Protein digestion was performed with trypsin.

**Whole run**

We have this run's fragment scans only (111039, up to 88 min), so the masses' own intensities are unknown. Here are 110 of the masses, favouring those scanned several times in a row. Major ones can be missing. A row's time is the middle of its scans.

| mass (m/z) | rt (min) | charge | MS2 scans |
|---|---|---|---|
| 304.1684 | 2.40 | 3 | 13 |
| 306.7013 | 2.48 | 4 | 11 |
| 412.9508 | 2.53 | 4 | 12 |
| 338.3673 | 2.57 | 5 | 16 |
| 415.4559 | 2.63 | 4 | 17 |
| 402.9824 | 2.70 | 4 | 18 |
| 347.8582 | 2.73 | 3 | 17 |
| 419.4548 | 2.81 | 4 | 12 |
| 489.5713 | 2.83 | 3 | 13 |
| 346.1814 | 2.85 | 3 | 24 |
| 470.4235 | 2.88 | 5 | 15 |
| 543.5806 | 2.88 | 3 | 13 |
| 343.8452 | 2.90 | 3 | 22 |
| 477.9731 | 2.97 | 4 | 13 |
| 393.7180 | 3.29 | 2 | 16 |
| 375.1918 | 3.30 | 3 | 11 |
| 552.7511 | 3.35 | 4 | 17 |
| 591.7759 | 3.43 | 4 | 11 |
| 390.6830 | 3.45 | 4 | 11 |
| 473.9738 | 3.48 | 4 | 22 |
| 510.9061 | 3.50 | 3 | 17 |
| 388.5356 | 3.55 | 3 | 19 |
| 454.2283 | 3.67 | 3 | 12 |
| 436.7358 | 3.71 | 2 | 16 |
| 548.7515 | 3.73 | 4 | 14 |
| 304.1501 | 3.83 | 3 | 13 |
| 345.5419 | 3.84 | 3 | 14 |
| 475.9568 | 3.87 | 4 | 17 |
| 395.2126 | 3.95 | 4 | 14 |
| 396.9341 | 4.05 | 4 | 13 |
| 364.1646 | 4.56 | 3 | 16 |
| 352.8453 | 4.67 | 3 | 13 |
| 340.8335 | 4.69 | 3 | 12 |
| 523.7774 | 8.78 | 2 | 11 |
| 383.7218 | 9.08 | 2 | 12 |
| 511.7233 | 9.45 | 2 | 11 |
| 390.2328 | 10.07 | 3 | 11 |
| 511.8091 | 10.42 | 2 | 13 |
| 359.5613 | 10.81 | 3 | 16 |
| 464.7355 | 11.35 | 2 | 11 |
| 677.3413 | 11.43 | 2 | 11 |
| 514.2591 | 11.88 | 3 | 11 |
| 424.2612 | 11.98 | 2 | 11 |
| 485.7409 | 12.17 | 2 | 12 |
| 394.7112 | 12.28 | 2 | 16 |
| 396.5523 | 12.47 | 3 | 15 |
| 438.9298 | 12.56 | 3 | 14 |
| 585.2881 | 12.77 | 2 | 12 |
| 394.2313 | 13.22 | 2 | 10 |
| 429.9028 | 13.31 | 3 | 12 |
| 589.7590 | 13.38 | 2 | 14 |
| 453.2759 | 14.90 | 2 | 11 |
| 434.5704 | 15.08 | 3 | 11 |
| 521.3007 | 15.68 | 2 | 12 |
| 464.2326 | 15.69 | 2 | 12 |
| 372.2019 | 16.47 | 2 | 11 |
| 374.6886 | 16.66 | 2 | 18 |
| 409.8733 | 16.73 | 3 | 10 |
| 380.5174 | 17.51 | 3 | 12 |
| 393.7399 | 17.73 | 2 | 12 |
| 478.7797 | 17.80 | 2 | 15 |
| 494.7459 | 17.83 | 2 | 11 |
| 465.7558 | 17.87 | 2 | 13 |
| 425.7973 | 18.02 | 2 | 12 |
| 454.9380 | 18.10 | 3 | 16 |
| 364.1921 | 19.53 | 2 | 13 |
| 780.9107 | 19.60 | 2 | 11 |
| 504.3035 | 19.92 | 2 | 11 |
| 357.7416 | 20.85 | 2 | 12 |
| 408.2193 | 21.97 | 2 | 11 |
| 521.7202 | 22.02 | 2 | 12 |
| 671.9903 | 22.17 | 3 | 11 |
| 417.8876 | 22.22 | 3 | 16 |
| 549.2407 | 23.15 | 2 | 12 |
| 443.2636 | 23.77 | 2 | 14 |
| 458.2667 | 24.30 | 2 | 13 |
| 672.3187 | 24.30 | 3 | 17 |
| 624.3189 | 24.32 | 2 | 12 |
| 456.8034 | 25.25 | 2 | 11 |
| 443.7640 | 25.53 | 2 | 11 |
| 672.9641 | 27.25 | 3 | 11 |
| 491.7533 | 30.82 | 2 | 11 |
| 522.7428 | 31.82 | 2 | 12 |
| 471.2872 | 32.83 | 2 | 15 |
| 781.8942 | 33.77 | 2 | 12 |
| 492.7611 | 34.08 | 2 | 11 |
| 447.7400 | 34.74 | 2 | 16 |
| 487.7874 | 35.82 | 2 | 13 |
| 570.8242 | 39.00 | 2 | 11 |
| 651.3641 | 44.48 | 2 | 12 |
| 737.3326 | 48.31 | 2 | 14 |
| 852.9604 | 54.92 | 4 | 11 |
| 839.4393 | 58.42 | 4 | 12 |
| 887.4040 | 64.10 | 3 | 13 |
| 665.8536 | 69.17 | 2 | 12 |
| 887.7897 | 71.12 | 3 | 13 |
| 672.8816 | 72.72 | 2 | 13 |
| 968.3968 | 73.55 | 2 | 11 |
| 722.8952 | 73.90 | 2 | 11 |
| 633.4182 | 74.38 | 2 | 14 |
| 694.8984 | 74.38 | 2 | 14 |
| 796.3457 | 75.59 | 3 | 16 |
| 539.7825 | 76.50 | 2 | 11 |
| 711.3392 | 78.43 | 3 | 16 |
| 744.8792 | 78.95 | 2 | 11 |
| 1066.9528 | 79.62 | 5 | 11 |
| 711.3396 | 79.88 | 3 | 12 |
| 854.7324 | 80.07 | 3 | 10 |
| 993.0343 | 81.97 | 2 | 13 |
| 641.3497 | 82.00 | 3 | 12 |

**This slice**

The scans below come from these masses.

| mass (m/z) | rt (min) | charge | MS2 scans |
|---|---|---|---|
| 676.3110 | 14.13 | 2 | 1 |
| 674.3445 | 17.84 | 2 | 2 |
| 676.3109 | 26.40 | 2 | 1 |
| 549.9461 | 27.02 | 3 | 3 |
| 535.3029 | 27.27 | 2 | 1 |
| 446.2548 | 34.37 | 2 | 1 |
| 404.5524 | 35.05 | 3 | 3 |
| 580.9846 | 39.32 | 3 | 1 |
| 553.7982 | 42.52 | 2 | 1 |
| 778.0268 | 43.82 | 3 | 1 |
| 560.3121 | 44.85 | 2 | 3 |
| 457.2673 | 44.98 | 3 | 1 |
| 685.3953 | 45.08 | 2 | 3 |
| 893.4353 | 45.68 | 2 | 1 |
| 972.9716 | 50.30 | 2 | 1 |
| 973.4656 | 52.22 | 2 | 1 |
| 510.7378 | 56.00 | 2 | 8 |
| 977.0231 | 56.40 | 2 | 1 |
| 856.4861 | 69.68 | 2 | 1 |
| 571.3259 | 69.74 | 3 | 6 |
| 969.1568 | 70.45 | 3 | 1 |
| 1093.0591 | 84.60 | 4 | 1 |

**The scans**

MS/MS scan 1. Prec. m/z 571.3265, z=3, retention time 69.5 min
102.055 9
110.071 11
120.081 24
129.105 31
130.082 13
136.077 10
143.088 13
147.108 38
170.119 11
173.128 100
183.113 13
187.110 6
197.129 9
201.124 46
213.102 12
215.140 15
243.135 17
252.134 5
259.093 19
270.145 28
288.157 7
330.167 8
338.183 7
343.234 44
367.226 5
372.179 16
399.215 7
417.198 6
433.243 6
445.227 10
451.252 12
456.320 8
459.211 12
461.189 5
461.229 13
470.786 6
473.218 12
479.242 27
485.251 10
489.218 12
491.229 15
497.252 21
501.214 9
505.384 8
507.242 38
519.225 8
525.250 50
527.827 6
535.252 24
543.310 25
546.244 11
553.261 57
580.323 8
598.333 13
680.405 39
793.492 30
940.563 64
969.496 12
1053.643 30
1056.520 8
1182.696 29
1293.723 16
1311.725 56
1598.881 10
Peptide: ISSIEEIFLHSLPVK
Chance of being right: 99%
Peak annotations:
343.234 y3
456.320 y4
680.405 y6
793.492 y7
940.563 y8
470.786 y8++
1053.643 y9
1182.696 y10
1311.725 y11
1598.881 y14
201.124 b2
288.157 b3
1293.723 y11-H2O
183.113 b2-H2O
270.145 b3-H2O
173.128 a2
197.129 int. PV
215.140 int. IE-CO
243.135 int. IE
259.093 int. EE
330.167 int. SIE
338.183 int. LHS
372.179 int. IEE
417.198 int. SSIE
459.211 int. SIEE
485.251 int. FLHS
102.055 imm. E
110.071 imm. H
120.081 imm. F

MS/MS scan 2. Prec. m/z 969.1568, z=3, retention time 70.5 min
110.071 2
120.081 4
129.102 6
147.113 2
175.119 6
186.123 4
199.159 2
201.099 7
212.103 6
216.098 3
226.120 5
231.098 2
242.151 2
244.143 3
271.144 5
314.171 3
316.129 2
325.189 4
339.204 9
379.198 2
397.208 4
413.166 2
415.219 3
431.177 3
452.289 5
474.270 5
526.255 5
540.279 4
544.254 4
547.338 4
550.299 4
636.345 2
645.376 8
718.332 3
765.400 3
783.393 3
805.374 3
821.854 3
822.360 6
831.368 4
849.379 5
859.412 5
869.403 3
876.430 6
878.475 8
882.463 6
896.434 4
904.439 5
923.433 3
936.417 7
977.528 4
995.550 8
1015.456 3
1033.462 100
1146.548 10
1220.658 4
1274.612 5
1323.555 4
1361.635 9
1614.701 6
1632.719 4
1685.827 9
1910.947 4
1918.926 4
Peptide: EAITEPLQLPQPNLSQIPSMEDAIDR
Chance of being right: 99%
Peak annotations:
175.119 y1
474.270 y4
718.332 y6
849.379 y7
936.417 y8
1033.462 y9
1146.548 y10
1274.612 y11
1361.635 y12
1685.827 y15
1910.947 y17
314.171 b3
415.219 b4
544.254 b5
882.463 b8
995.550 b9
1220.658 b11
831.368 y7-H2O
1015.456 y9-H2O
397.208 b4-H2O
526.255 b5-H2O
977.528 b9-H2O
212.103 int. PN
216.098 int. SQ
226.120 int. PQ
231.098 int. TE
242.151 int. LQ
325.189 int. PNL
339.204 int. PLQ
452.289 int. PLQL
540.279 int. PNLSQ
550.299 int. PQPNL

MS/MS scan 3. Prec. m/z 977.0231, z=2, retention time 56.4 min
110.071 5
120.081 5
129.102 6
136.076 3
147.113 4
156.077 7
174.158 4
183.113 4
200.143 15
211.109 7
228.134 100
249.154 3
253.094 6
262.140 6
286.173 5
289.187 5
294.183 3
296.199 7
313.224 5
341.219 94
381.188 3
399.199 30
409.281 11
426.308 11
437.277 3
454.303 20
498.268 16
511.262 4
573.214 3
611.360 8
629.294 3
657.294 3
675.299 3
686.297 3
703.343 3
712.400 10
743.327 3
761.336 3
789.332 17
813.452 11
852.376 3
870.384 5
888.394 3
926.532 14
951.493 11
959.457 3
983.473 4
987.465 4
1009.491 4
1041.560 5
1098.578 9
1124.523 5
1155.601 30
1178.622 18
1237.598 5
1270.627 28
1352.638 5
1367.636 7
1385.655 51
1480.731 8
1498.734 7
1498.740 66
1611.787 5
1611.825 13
Peptide: LNLILDDGGDLTTLVHDK picked at isotope +1
Chance of being right: 99%
Peak annotations:
147.113 y1
262.140 y2
399.199 y3
498.268 y4
712.400 y6
813.452 y7
926.532 y8
1041.560 y9
1098.578 y10
1155.601 y11
1270.627 y12
1385.655 y13
1498.740 y14
1611.825 y15
228.134 b2
341.219 b3
454.303 b4
129.102 y1-H2O
381.188 y3-H2O
1367.636 y13-H2O
1480.731 y14-H2O
211.109 b2-NH3
437.277 b4-NH3
1009.491 b10-NH3
313.224 a3
426.308 a4
253.094 int. HD
110.071 imm. H

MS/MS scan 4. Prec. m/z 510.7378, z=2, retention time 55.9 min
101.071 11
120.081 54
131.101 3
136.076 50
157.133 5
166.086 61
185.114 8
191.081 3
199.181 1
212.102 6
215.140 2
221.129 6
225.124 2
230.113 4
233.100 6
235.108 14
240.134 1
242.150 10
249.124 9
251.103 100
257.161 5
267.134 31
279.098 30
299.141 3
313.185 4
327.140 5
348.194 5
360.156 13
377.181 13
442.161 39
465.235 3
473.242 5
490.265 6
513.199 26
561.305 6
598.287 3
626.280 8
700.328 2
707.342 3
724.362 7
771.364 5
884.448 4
Peptide: DYYALQTF
Chance of being right: 99%
Peak annotations:
166.086 y1
267.134 y2
279.098 b2
442.161 b3
513.199 b4
626.280 b5
249.124 y2-H2O
377.181 y3-H2O
490.265 y4-H2O
561.305 y5-H2O
724.362 y6-H2O
251.103 a2
598.287 a5
212.102 int. QT-H2O
230.113 int. QT
235.108 int. YA
242.150 int. LQ
313.185 int. ALQ
348.194 int. YAL
101.071 imm. Q
120.081 imm. F
136.076 imm. Y

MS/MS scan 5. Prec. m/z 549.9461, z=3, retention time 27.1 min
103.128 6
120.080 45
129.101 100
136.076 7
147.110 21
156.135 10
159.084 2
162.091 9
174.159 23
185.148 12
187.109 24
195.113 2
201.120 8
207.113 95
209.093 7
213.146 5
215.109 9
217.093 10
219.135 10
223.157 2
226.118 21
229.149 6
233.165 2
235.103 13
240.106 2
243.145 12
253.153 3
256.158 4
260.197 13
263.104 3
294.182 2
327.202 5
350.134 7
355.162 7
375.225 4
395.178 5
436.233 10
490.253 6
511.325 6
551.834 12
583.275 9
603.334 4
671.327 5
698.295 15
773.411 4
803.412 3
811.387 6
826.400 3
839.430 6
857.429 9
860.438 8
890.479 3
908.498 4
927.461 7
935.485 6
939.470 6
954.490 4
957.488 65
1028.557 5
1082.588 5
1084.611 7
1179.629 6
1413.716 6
Peptide: SFDVNKPGAEIDDLK
Chance of being right: 99%
Peak annotations:
147.110 y1
260.197 y2
375.225 y3
490.253 y4
603.334 y5
803.412 y7
860.438 y8
957.488 y9
1413.716 y13
235.103 b2
350.134 b3
129.101 y1-H2O
939.470 y9-H2O
217.093 b2-H2O
207.113 a2
226.118 int. PGA
243.145 int. NK
263.104 int. FD
355.162 int. PGAE
583.275 int. PGAEID
120.080 imm. F

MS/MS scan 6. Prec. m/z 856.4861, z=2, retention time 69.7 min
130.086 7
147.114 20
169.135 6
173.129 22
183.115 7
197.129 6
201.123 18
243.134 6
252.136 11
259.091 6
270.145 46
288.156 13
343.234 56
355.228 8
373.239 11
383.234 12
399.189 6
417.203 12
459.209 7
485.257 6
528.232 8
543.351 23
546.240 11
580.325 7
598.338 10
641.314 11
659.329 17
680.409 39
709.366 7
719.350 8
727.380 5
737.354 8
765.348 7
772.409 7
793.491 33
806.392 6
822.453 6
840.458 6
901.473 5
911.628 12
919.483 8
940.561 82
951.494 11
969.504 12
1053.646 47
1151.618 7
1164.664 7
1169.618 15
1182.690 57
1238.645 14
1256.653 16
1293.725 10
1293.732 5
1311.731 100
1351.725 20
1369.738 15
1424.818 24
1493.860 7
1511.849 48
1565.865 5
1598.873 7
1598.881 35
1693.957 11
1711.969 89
The same neutral mass as scan 1, in a different charge state and at about the same time. Shared peaks include that scan's y3, y6, y7, y8, y9, y10, y11 and y14.
Peptide: ISSIEEIFLHSLPVK
Chance of being right: 99%
Peak annotations:
147.114 y1
343.234 y3
543.351 y5
680.409 y6
793.491 y7
940.561 y8
1053.646 y9
1182.690 y10
1311.731 y11
1424.818 y12
1511.849 y13
1598.881 y14
201.123 b2
288.156 b3
659.329 b6
772.409 b7
919.483 b8
1169.618 b10
1256.653 b11
1369.738 b12
1565.865 b14
130.086 y1-NH3
1293.725 y11-H2O
183.115 b2-H2O
270.145 b3-H2O
641.314 b6-H2O
901.473 b8-H2O
1151.618 b10-H2O
1238.645 b11-H2O
1351.725 b12-H2O
173.129 a2
1711.969 prec
169.135 int. PV-CO
197.129 int. PV
243.134 int. IE
259.091 int. EE
459.209 int. SIEE
485.257 int. IEEI

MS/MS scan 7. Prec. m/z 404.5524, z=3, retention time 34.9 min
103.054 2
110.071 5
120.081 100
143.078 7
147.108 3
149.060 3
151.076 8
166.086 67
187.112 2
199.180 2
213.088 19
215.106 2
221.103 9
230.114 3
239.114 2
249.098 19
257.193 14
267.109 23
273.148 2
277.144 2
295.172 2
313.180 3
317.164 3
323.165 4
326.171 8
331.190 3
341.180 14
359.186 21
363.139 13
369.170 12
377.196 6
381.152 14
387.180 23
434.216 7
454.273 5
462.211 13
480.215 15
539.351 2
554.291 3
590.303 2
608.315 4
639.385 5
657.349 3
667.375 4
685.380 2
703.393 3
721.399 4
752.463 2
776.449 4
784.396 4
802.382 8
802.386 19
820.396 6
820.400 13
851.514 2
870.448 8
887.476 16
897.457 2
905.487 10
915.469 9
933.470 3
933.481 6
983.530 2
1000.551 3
Peptide: EHNVKPDILF
Chance of being right: 99%
Peak annotations:
166.086 y1
267.109 b2
381.152 b3
608.315 b5
820.396 b7
933.481 b8
249.098 b2-H2O
363.139 b3-H2O
462.211 b4-H2O
590.303 b5-H2O
802.382 b7-H2O
915.469 b8-H2O
239.114 a2
905.487 a8
213.088 int. PD
326.171 int. PDI
341.180 int. KPD
110.071 imm. H
120.081 imm. F

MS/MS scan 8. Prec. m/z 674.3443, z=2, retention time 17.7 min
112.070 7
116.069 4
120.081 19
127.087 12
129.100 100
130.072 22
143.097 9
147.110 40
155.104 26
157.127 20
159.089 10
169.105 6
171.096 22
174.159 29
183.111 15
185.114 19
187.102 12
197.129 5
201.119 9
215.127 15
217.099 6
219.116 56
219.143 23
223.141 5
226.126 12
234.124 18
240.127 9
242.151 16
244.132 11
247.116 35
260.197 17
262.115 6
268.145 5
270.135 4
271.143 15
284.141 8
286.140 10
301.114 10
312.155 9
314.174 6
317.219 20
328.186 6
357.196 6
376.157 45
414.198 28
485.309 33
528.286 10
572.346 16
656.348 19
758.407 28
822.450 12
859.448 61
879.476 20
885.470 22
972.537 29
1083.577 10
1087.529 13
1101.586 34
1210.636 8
Peptide: M[+15.9949]VEITGESPGALK
Chance of being right: 99%
Peak annotations:
260.197 y2
485.309 y5
572.346 y6
758.407 y8
859.448 y9
972.537 y10
1101.586 y11
247.116 b2
376.157 b3
1083.577 y11-H2O
312.155 b3-CH4SO
219.116 a2
242.151 int. GAL

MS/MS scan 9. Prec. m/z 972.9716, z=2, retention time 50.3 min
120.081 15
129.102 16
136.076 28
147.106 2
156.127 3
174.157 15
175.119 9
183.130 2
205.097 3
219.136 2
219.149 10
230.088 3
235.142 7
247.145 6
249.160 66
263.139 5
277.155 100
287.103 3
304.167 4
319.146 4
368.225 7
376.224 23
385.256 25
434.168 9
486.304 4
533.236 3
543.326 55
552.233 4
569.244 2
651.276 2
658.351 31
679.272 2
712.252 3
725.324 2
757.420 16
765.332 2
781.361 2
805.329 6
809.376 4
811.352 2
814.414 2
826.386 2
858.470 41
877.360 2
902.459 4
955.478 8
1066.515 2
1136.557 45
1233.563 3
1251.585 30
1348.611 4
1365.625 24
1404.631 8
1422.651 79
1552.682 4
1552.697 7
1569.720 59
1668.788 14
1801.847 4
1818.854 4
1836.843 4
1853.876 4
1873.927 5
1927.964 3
Peptide: LYVFGNDYDTVDGTPIR
Chance of being right: 99%
Peak annotations:
175.119 y1
385.256 y3
486.304 y4
543.326 y5
658.351 y6
757.420 y7
858.470 y8
1136.557 y10
1251.585 y11
1365.625 y12
1422.651 y13
1569.720 y14
1668.788 y15
277.155 b2
376.224 b3
809.376 b7
955.478 y9-H2O
1348.611 y12-NH3
1404.631 y13-H2O
1552.697 y14-NH3
826.386 y15-NH3++
249.160 a2
205.097 int. FG
219.149 int. VF-CO
247.145 int. VF
263.139 int. YV
304.167 int. VFG
434.168 int. FGND
120.081 imm. F
136.076 imm. Y

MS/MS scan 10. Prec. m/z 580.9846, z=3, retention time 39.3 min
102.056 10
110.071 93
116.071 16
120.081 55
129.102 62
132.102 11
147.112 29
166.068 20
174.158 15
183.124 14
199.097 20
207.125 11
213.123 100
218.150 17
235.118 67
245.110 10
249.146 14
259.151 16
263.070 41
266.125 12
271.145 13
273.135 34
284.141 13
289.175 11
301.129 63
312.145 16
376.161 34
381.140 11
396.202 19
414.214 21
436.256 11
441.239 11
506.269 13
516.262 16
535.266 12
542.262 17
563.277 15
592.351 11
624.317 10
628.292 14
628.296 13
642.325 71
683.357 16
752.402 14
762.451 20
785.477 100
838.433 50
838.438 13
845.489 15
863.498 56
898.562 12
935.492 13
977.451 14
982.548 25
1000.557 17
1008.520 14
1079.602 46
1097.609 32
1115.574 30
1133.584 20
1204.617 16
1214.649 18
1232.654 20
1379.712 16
Peptide: HYIIDPHTAVGVFAAK picked at isotope +2
Chance of being right: 99%
Peak annotations:
147.112 y1
218.150 y2
436.256 y4
592.351 y6
762.451 y8
863.498 y9
1000.557 y10
1097.609 y11
301.129 b2
414.214 b3
642.325 b5
1204.617 b11
129.102 y1-H2O
845.489 y9-H2O
982.548 y10-H2O
1079.602 y11-H2O
396.202 b3-H2O
624.317 b5-H2O
273.135 a2
207.125 int. PH-CO
235.118 int. PH
506.269 int. PHTAV
110.071 imm. H
120.081 imm. F

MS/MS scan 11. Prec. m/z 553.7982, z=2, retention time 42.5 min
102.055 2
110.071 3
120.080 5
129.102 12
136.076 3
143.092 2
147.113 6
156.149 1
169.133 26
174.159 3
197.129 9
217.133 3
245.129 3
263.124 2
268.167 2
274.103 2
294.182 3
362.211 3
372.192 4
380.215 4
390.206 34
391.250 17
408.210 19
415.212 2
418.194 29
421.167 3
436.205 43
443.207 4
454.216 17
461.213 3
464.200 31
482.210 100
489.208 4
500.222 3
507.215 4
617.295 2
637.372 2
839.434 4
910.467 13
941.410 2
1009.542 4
Peptide: PVASDFVPFK
Chance of being right: 95%
Peak annotations:
147.113 y1
294.182 y2
637.372 y5
839.434 y7
910.467 y8
1009.542 y9
197.129 b2
268.167 b3
617.295 b6
129.102 y1-H2O
169.133 a2
120.080 imm. F

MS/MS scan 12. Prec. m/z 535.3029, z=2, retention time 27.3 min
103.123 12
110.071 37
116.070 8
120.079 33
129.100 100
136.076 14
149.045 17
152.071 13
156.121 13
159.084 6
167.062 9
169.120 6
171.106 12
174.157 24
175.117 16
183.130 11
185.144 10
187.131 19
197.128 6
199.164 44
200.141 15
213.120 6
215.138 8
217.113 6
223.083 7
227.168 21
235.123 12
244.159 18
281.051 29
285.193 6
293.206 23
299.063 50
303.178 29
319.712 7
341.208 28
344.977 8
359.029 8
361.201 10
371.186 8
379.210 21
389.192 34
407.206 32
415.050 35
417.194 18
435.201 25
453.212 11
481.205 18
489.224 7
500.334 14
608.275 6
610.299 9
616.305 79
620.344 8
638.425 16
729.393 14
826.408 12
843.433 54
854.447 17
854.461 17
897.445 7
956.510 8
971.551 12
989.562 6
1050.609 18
Peptide: ILNLPTDQR
Chance of being right: 50%
Other possibilities: LLNLPTDQR - 50%
These differ only by I and L, which have the same mass.
Peak annotations, taking the likeliest candidate:
175.117 y1
303.178 y2
616.305 y5
729.393 y6
843.433 y7
956.510 y8
826.408 y7-NH3

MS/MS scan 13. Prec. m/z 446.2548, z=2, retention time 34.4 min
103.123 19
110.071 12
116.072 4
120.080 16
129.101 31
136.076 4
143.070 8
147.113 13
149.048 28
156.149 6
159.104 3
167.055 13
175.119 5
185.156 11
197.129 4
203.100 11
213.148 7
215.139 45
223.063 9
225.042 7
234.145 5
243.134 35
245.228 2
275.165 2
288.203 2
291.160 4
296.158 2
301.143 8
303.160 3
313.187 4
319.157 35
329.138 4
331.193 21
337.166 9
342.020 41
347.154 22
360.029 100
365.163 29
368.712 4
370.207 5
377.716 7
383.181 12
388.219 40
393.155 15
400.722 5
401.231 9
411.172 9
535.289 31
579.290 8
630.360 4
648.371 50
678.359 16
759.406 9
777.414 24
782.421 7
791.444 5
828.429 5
Peptide: LELFGPSK picked at isotope +1
Chance of being right: 99%
Peak annotations:
147.113 y1
234.145 y2
388.219 y4
535.289 y5
648.371 y6
777.414 y7
243.134 b2
129.101 y1-H2O
313.187 y3-H2O
370.207 y4-H2O
630.360 y6-H2O
759.406 y7-H2O
215.139 a2
120.080 imm. F

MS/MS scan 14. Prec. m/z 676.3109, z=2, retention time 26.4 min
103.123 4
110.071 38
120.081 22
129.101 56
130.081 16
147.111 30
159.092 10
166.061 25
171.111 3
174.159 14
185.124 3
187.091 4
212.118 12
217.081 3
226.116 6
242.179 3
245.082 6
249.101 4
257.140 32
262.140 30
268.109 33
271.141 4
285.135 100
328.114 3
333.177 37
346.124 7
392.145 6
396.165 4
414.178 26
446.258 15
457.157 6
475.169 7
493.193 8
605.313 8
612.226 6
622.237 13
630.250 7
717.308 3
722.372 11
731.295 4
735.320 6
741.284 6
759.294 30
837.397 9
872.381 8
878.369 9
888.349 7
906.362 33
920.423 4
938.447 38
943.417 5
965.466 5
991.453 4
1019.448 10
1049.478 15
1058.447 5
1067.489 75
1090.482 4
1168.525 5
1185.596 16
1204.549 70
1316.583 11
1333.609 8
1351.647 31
Peptide: FHETDEFIADK
Chance of being right: 99%
Peak annotations:
147.111 y1
262.140 y2
333.177 y3
446.258 y4
722.372 y6
837.397 y7
938.447 y8
1067.489 y9
1204.549 y10
285.135 b2
414.178 b3
630.250 b5
759.294 b6
906.362 b7
1019.448 b8
1090.482 b9
129.101 y1-H2O
1049.478 y9-H2O
396.165 b3-H2O
741.284 b6-H2O
888.349 b7-H2O
257.140 a2
731.295 a6
878.369 a7
991.453 a8
217.081 int. TD
328.114 int. ETD-H2O
346.124 int. ETD
392.145 int. DEF
475.169 int. ETDE
493.193 int. TDEF
110.071 imm. H
120.081 imm. F

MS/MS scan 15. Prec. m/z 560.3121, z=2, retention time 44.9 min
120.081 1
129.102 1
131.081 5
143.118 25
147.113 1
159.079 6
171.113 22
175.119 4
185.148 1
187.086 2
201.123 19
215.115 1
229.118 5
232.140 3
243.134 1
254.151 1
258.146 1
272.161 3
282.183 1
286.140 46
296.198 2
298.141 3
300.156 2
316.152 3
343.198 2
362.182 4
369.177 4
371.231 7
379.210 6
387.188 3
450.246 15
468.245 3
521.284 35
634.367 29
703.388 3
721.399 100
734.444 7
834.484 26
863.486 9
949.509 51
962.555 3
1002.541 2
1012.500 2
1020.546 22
Peptide: VADISLAAFGR
Chance of being right: 99%
Peak annotations:
175.119 y1
232.140 y2
379.210 y3
450.246 y4
521.284 y5
634.367 y6
721.399 y7
834.484 y8
949.509 y9
1020.546 y10
171.113 b2
286.140 b3
215.115 y2-NH3
362.182 y3-NH3
703.388 y7-H2O
1002.541 y10-H2O
468.245 b5-H2O
143.118 a2
258.146 a3
201.123 int. IS
229.118 int. DI
254.151 int. SLA-H2O
272.161 int. SLA
298.141 int. DIS-H2O
300.156 int. ADI
316.152 int. DIS
343.198 int. SLAA
387.188 int. ADIS
120.081 imm. F

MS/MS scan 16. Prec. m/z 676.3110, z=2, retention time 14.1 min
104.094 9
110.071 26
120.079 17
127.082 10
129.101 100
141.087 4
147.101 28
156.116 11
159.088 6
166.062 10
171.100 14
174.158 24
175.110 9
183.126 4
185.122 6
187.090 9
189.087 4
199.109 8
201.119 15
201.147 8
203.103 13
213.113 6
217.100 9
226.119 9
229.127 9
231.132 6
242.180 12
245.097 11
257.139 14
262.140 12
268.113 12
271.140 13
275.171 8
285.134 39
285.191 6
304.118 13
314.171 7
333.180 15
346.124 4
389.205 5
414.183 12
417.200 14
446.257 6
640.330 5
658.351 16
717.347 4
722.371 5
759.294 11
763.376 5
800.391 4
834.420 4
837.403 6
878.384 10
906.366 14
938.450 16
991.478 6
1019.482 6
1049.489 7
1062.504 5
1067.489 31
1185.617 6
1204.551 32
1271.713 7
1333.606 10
The same precursor as scan 14, but 12 min earlier. Shared peaks include that scan's y2, y3, y4, y6, y7, y8, y9 and y10.
Peptide: FHETDEFIADK
Chance of being right: 99%
Peak annotations:
262.140 y2
333.180 y3
446.257 y4
722.371 y6
837.403 y7
938.450 y8
1067.489 y9
1204.551 y10
285.134 b2
414.183 b3
759.294 b6
906.366 b7
129.101 y1-H2O
1049.489 y9-H2O
257.139 a2
346.124 int. ETD
110.071 imm. H
120.079 imm. F

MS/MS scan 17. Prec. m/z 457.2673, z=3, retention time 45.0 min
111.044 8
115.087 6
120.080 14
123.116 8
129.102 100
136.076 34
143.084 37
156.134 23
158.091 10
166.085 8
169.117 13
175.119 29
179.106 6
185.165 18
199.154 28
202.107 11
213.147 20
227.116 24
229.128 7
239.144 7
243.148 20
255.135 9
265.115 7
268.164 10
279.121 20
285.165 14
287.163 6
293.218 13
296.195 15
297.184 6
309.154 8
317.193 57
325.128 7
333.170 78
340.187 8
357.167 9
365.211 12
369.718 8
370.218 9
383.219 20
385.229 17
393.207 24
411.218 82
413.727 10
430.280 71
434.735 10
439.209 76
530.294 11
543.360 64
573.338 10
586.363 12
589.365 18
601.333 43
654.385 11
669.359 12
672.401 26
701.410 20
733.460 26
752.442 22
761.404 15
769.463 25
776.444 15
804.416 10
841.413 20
Peptide: APVVAYPELIAAR
Chance of being right: 99%
Peak annotations:
175.119 y1
317.193 y3
430.280 y4
543.360 y5
672.401 y6
769.463 y7
385.229 y7++
268.164 b3
601.333 b6
158.091 y1-NH3
229.128 y2-NH3
654.385 y6-H2O
573.338 a6
296.195 int. PVV
340.187 int. PEL
530.294 int. PVVAY
136.076 imm. Y

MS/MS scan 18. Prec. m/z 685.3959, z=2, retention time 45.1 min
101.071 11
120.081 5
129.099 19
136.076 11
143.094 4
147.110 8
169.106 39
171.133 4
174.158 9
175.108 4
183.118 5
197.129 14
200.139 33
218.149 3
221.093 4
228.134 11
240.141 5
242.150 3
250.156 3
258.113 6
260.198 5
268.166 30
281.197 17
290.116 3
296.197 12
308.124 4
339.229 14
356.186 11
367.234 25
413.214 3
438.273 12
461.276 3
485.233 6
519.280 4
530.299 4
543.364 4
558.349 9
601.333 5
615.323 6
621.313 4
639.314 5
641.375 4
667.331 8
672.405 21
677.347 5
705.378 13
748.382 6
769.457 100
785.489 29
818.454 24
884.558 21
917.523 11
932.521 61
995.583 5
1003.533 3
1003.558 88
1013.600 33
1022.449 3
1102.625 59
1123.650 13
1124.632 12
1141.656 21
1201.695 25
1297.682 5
The same neutral mass as scan 17, at another charge and at about the same time. Recurring here: that scan's b3, b6, y5, y6 and y7.
Peptide: APVVAYPELIAAR
Chance of being right: 99%
Peak annotations:
543.364 y5
672.405 y6
769.457 y7
932.521 y8
1003.558 y9
1102.625 y10
1201.695 y11
268.166 b3
367.234 b4
438.273 b5
601.333 b6
1124.632 b11
250.156 b3-H2O
197.129 int. PV
296.197 int. PVV
530.299 int. PVVAY
136.076 imm. Y
Looks chimeric with: NLQEVLNGQIIK (2+), giving b2 228.134, y2 260.198, b4 485.233, y7 785.489, y8 884.558, y9 1013.600, y10 1141.656

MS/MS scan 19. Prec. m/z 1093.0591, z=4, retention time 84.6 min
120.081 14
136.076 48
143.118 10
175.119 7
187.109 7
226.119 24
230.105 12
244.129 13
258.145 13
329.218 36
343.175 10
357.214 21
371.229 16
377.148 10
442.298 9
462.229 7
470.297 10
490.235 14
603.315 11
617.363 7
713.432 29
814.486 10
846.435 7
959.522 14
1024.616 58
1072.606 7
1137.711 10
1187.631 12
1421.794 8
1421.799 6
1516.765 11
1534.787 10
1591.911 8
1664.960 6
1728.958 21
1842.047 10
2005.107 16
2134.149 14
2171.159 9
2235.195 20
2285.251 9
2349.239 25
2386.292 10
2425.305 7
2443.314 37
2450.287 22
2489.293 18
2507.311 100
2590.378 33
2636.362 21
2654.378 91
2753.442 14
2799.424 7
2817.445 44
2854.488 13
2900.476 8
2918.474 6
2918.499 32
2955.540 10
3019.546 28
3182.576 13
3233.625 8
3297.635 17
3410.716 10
Peptide: VSGILFDNIIDYTTYFGTNTEYIHGIHM[+15.9949]LPLTPASGLIR
Chance of being right: 99%
Peak annotations:
175.119 y1
713.432 y7
814.486 y8
1024.616 y10
1137.711 y11
1421.794 y13
1591.911 y15
1728.958 y16
1842.047 y17
2005.107 y18
2134.149 y19
2235.195 y20
2349.239 y21
2450.287 y22
2507.311 y23
2654.378 y24
2817.445 y25
2918.499 y26
3019.546 y27
3182.576 y28
3297.635 y29
3410.716 y30
187.109 b2
244.129 b3
357.214 b4
470.297 b5
617.363 b6
846.435 b8
959.522 b9
1072.606 b10
1187.631 b11
1664.960 y16-CH4SO
2285.251 y21-CH4SO
2386.292 y22-CH4SO
2443.314 y23-CH4SO
2489.293 y23-H2O
2590.378 y24-CH4SO
2636.362 y24-H2O
2753.442 y25-CH4SO
2799.424 y25-H2O
2854.488 y26-CH4SO
2900.476 y26-H2O
2955.540 y27-CH4SO
3233.625 y29-CH4SO
226.119 b3-H2O
1534.787 b14-H2O
329.218 a4
258.145 int. SGI
371.229 int. SGIL
377.148 int. FDN
120.081 imm. F
136.076 imm. Y

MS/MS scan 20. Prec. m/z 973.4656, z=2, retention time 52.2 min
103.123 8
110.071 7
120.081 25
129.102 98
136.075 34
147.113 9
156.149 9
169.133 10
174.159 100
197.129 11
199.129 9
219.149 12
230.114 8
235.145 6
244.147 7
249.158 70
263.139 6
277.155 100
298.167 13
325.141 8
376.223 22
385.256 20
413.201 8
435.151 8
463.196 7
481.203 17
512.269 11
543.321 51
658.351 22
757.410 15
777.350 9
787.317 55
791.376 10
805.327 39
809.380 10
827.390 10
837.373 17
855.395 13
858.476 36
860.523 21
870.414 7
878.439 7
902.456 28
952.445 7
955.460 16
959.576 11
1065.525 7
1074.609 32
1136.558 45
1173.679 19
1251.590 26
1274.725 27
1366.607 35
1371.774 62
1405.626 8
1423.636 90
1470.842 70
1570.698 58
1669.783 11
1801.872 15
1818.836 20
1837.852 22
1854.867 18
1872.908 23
Compared with scan 9, the neutral mass is about 0.99 Da heavier. The peaks in common include that scan's b3, y3, y5, y6, y7, y8, y10 and y11. Shifted by that mass: that scan's y12 to 1366.607, y13 to 1423.636, y14 to 1570.698, y15 to 1669.783.
Peptide: LYVFGN[+0.9840]DYDTVDGTPIR
Chance of being right: 99%
Peak annotations:
385.256 y3
543.321 y5
658.351 y6
757.410 y7
858.476 y8
1136.558 y10
1251.590 y11
1366.607 y12
1423.636 y13
1570.698 y14
1669.783 y15
277.155 b2
376.223 b3
1405.626 y13-H2O
777.350 y14-NH3++
249.158 a2
235.145 int. YV-CO
263.139 int. YV
435.151 int. FGN[+0.9840]D
120.081 imm. F
136.075 imm. Y

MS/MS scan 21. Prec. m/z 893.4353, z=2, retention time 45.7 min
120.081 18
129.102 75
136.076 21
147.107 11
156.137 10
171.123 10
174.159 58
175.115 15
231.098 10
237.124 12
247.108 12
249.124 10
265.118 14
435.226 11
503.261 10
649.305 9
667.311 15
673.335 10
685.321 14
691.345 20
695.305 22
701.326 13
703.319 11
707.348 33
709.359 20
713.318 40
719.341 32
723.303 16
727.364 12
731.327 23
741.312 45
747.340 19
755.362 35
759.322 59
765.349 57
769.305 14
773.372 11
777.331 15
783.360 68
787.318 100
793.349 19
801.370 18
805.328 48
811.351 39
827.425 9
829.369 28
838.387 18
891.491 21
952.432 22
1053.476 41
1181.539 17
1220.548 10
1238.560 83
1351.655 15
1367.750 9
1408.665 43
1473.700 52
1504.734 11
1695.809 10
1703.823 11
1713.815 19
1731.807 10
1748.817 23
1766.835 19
Peptide: YTIGLGQTNMGFVNDR
Chance of being right: 99%
Peak annotations:
503.261 y4
707.348 y6
838.387 y7
952.432 y8
1053.476 y9
1181.539 y10
1238.560 y11
1351.655 y12
1408.665 y13
265.118 b2
435.226 b4
1220.548 y11-H2O
1504.734 y14-NH3
247.108 b2-H2O
237.124 a2
120.081 imm. F
136.076 imm. Y

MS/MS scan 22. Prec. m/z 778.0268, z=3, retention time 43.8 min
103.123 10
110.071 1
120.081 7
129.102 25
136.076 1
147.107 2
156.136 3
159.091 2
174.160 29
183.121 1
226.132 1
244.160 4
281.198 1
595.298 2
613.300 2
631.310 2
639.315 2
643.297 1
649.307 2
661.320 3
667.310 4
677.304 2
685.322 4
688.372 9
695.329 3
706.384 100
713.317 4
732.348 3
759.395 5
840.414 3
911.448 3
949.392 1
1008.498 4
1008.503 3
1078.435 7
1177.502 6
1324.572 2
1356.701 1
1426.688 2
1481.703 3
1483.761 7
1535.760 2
Peptide: [-17.0265]-QVEDEDHLEVFPAGSTYPSTK
Chance of being right: 90%
Peak annotations:
840.414 y8
911.448 y9
1008.498 y10
949.392 b8
1078.435 b9
1177.502 b10
1324.572 b11
129.102 y1-H2O
110.071 imm. H
120.081 imm. F
136.076 imm. Y

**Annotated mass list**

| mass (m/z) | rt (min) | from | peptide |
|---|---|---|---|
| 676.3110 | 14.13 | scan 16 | FHETDEFIADK |
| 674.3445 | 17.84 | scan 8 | M[+15.9949]VEITGESPGALK |
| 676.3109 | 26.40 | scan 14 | FHETDEFIADK |
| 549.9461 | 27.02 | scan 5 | SFDVNKPGAEIDDLK |
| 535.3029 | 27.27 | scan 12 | ILNLPTDQR (I or L uncertain) |
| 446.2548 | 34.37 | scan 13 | LELFGPSK picked at isotope +1 |
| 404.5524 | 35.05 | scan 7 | EHNVKPDILF |
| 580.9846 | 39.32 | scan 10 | HYIIDPHTAVGVFAAK picked at isotope +2 |
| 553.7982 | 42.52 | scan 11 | PVASDFVPFK |
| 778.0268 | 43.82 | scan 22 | [-17.0265]-QVEDEDHLEVFPAGSTYPSTK |
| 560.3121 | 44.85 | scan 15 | VADISLAAFGR |
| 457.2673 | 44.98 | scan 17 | APVVAYPELIAAR |
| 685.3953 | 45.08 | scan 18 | APVVAYPELIAAR |
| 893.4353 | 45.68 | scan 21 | YTIGLGQTNMGFVNDR |
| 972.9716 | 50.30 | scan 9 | LYVFGNDYDTVDGTPIR |
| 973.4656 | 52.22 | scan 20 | LYVFGN[+0.9840]DYDTVDGTPIR |
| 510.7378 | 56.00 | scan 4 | DYYALQTF |
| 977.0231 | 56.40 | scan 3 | LNLILDDGGDLTTLVHDK picked at isotope +1 |
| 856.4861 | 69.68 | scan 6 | ISSIEEIFLHSLPVK |
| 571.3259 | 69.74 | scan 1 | ISSIEEIFLHSLPVK |
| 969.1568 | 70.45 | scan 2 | EAITEPLQLPQPNLSQIPSMEDAIDR |
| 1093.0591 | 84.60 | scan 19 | VSGILFDNIIDYTTYFGTNTEYIHGIHM[+15.9949]LPLTPASGLIR |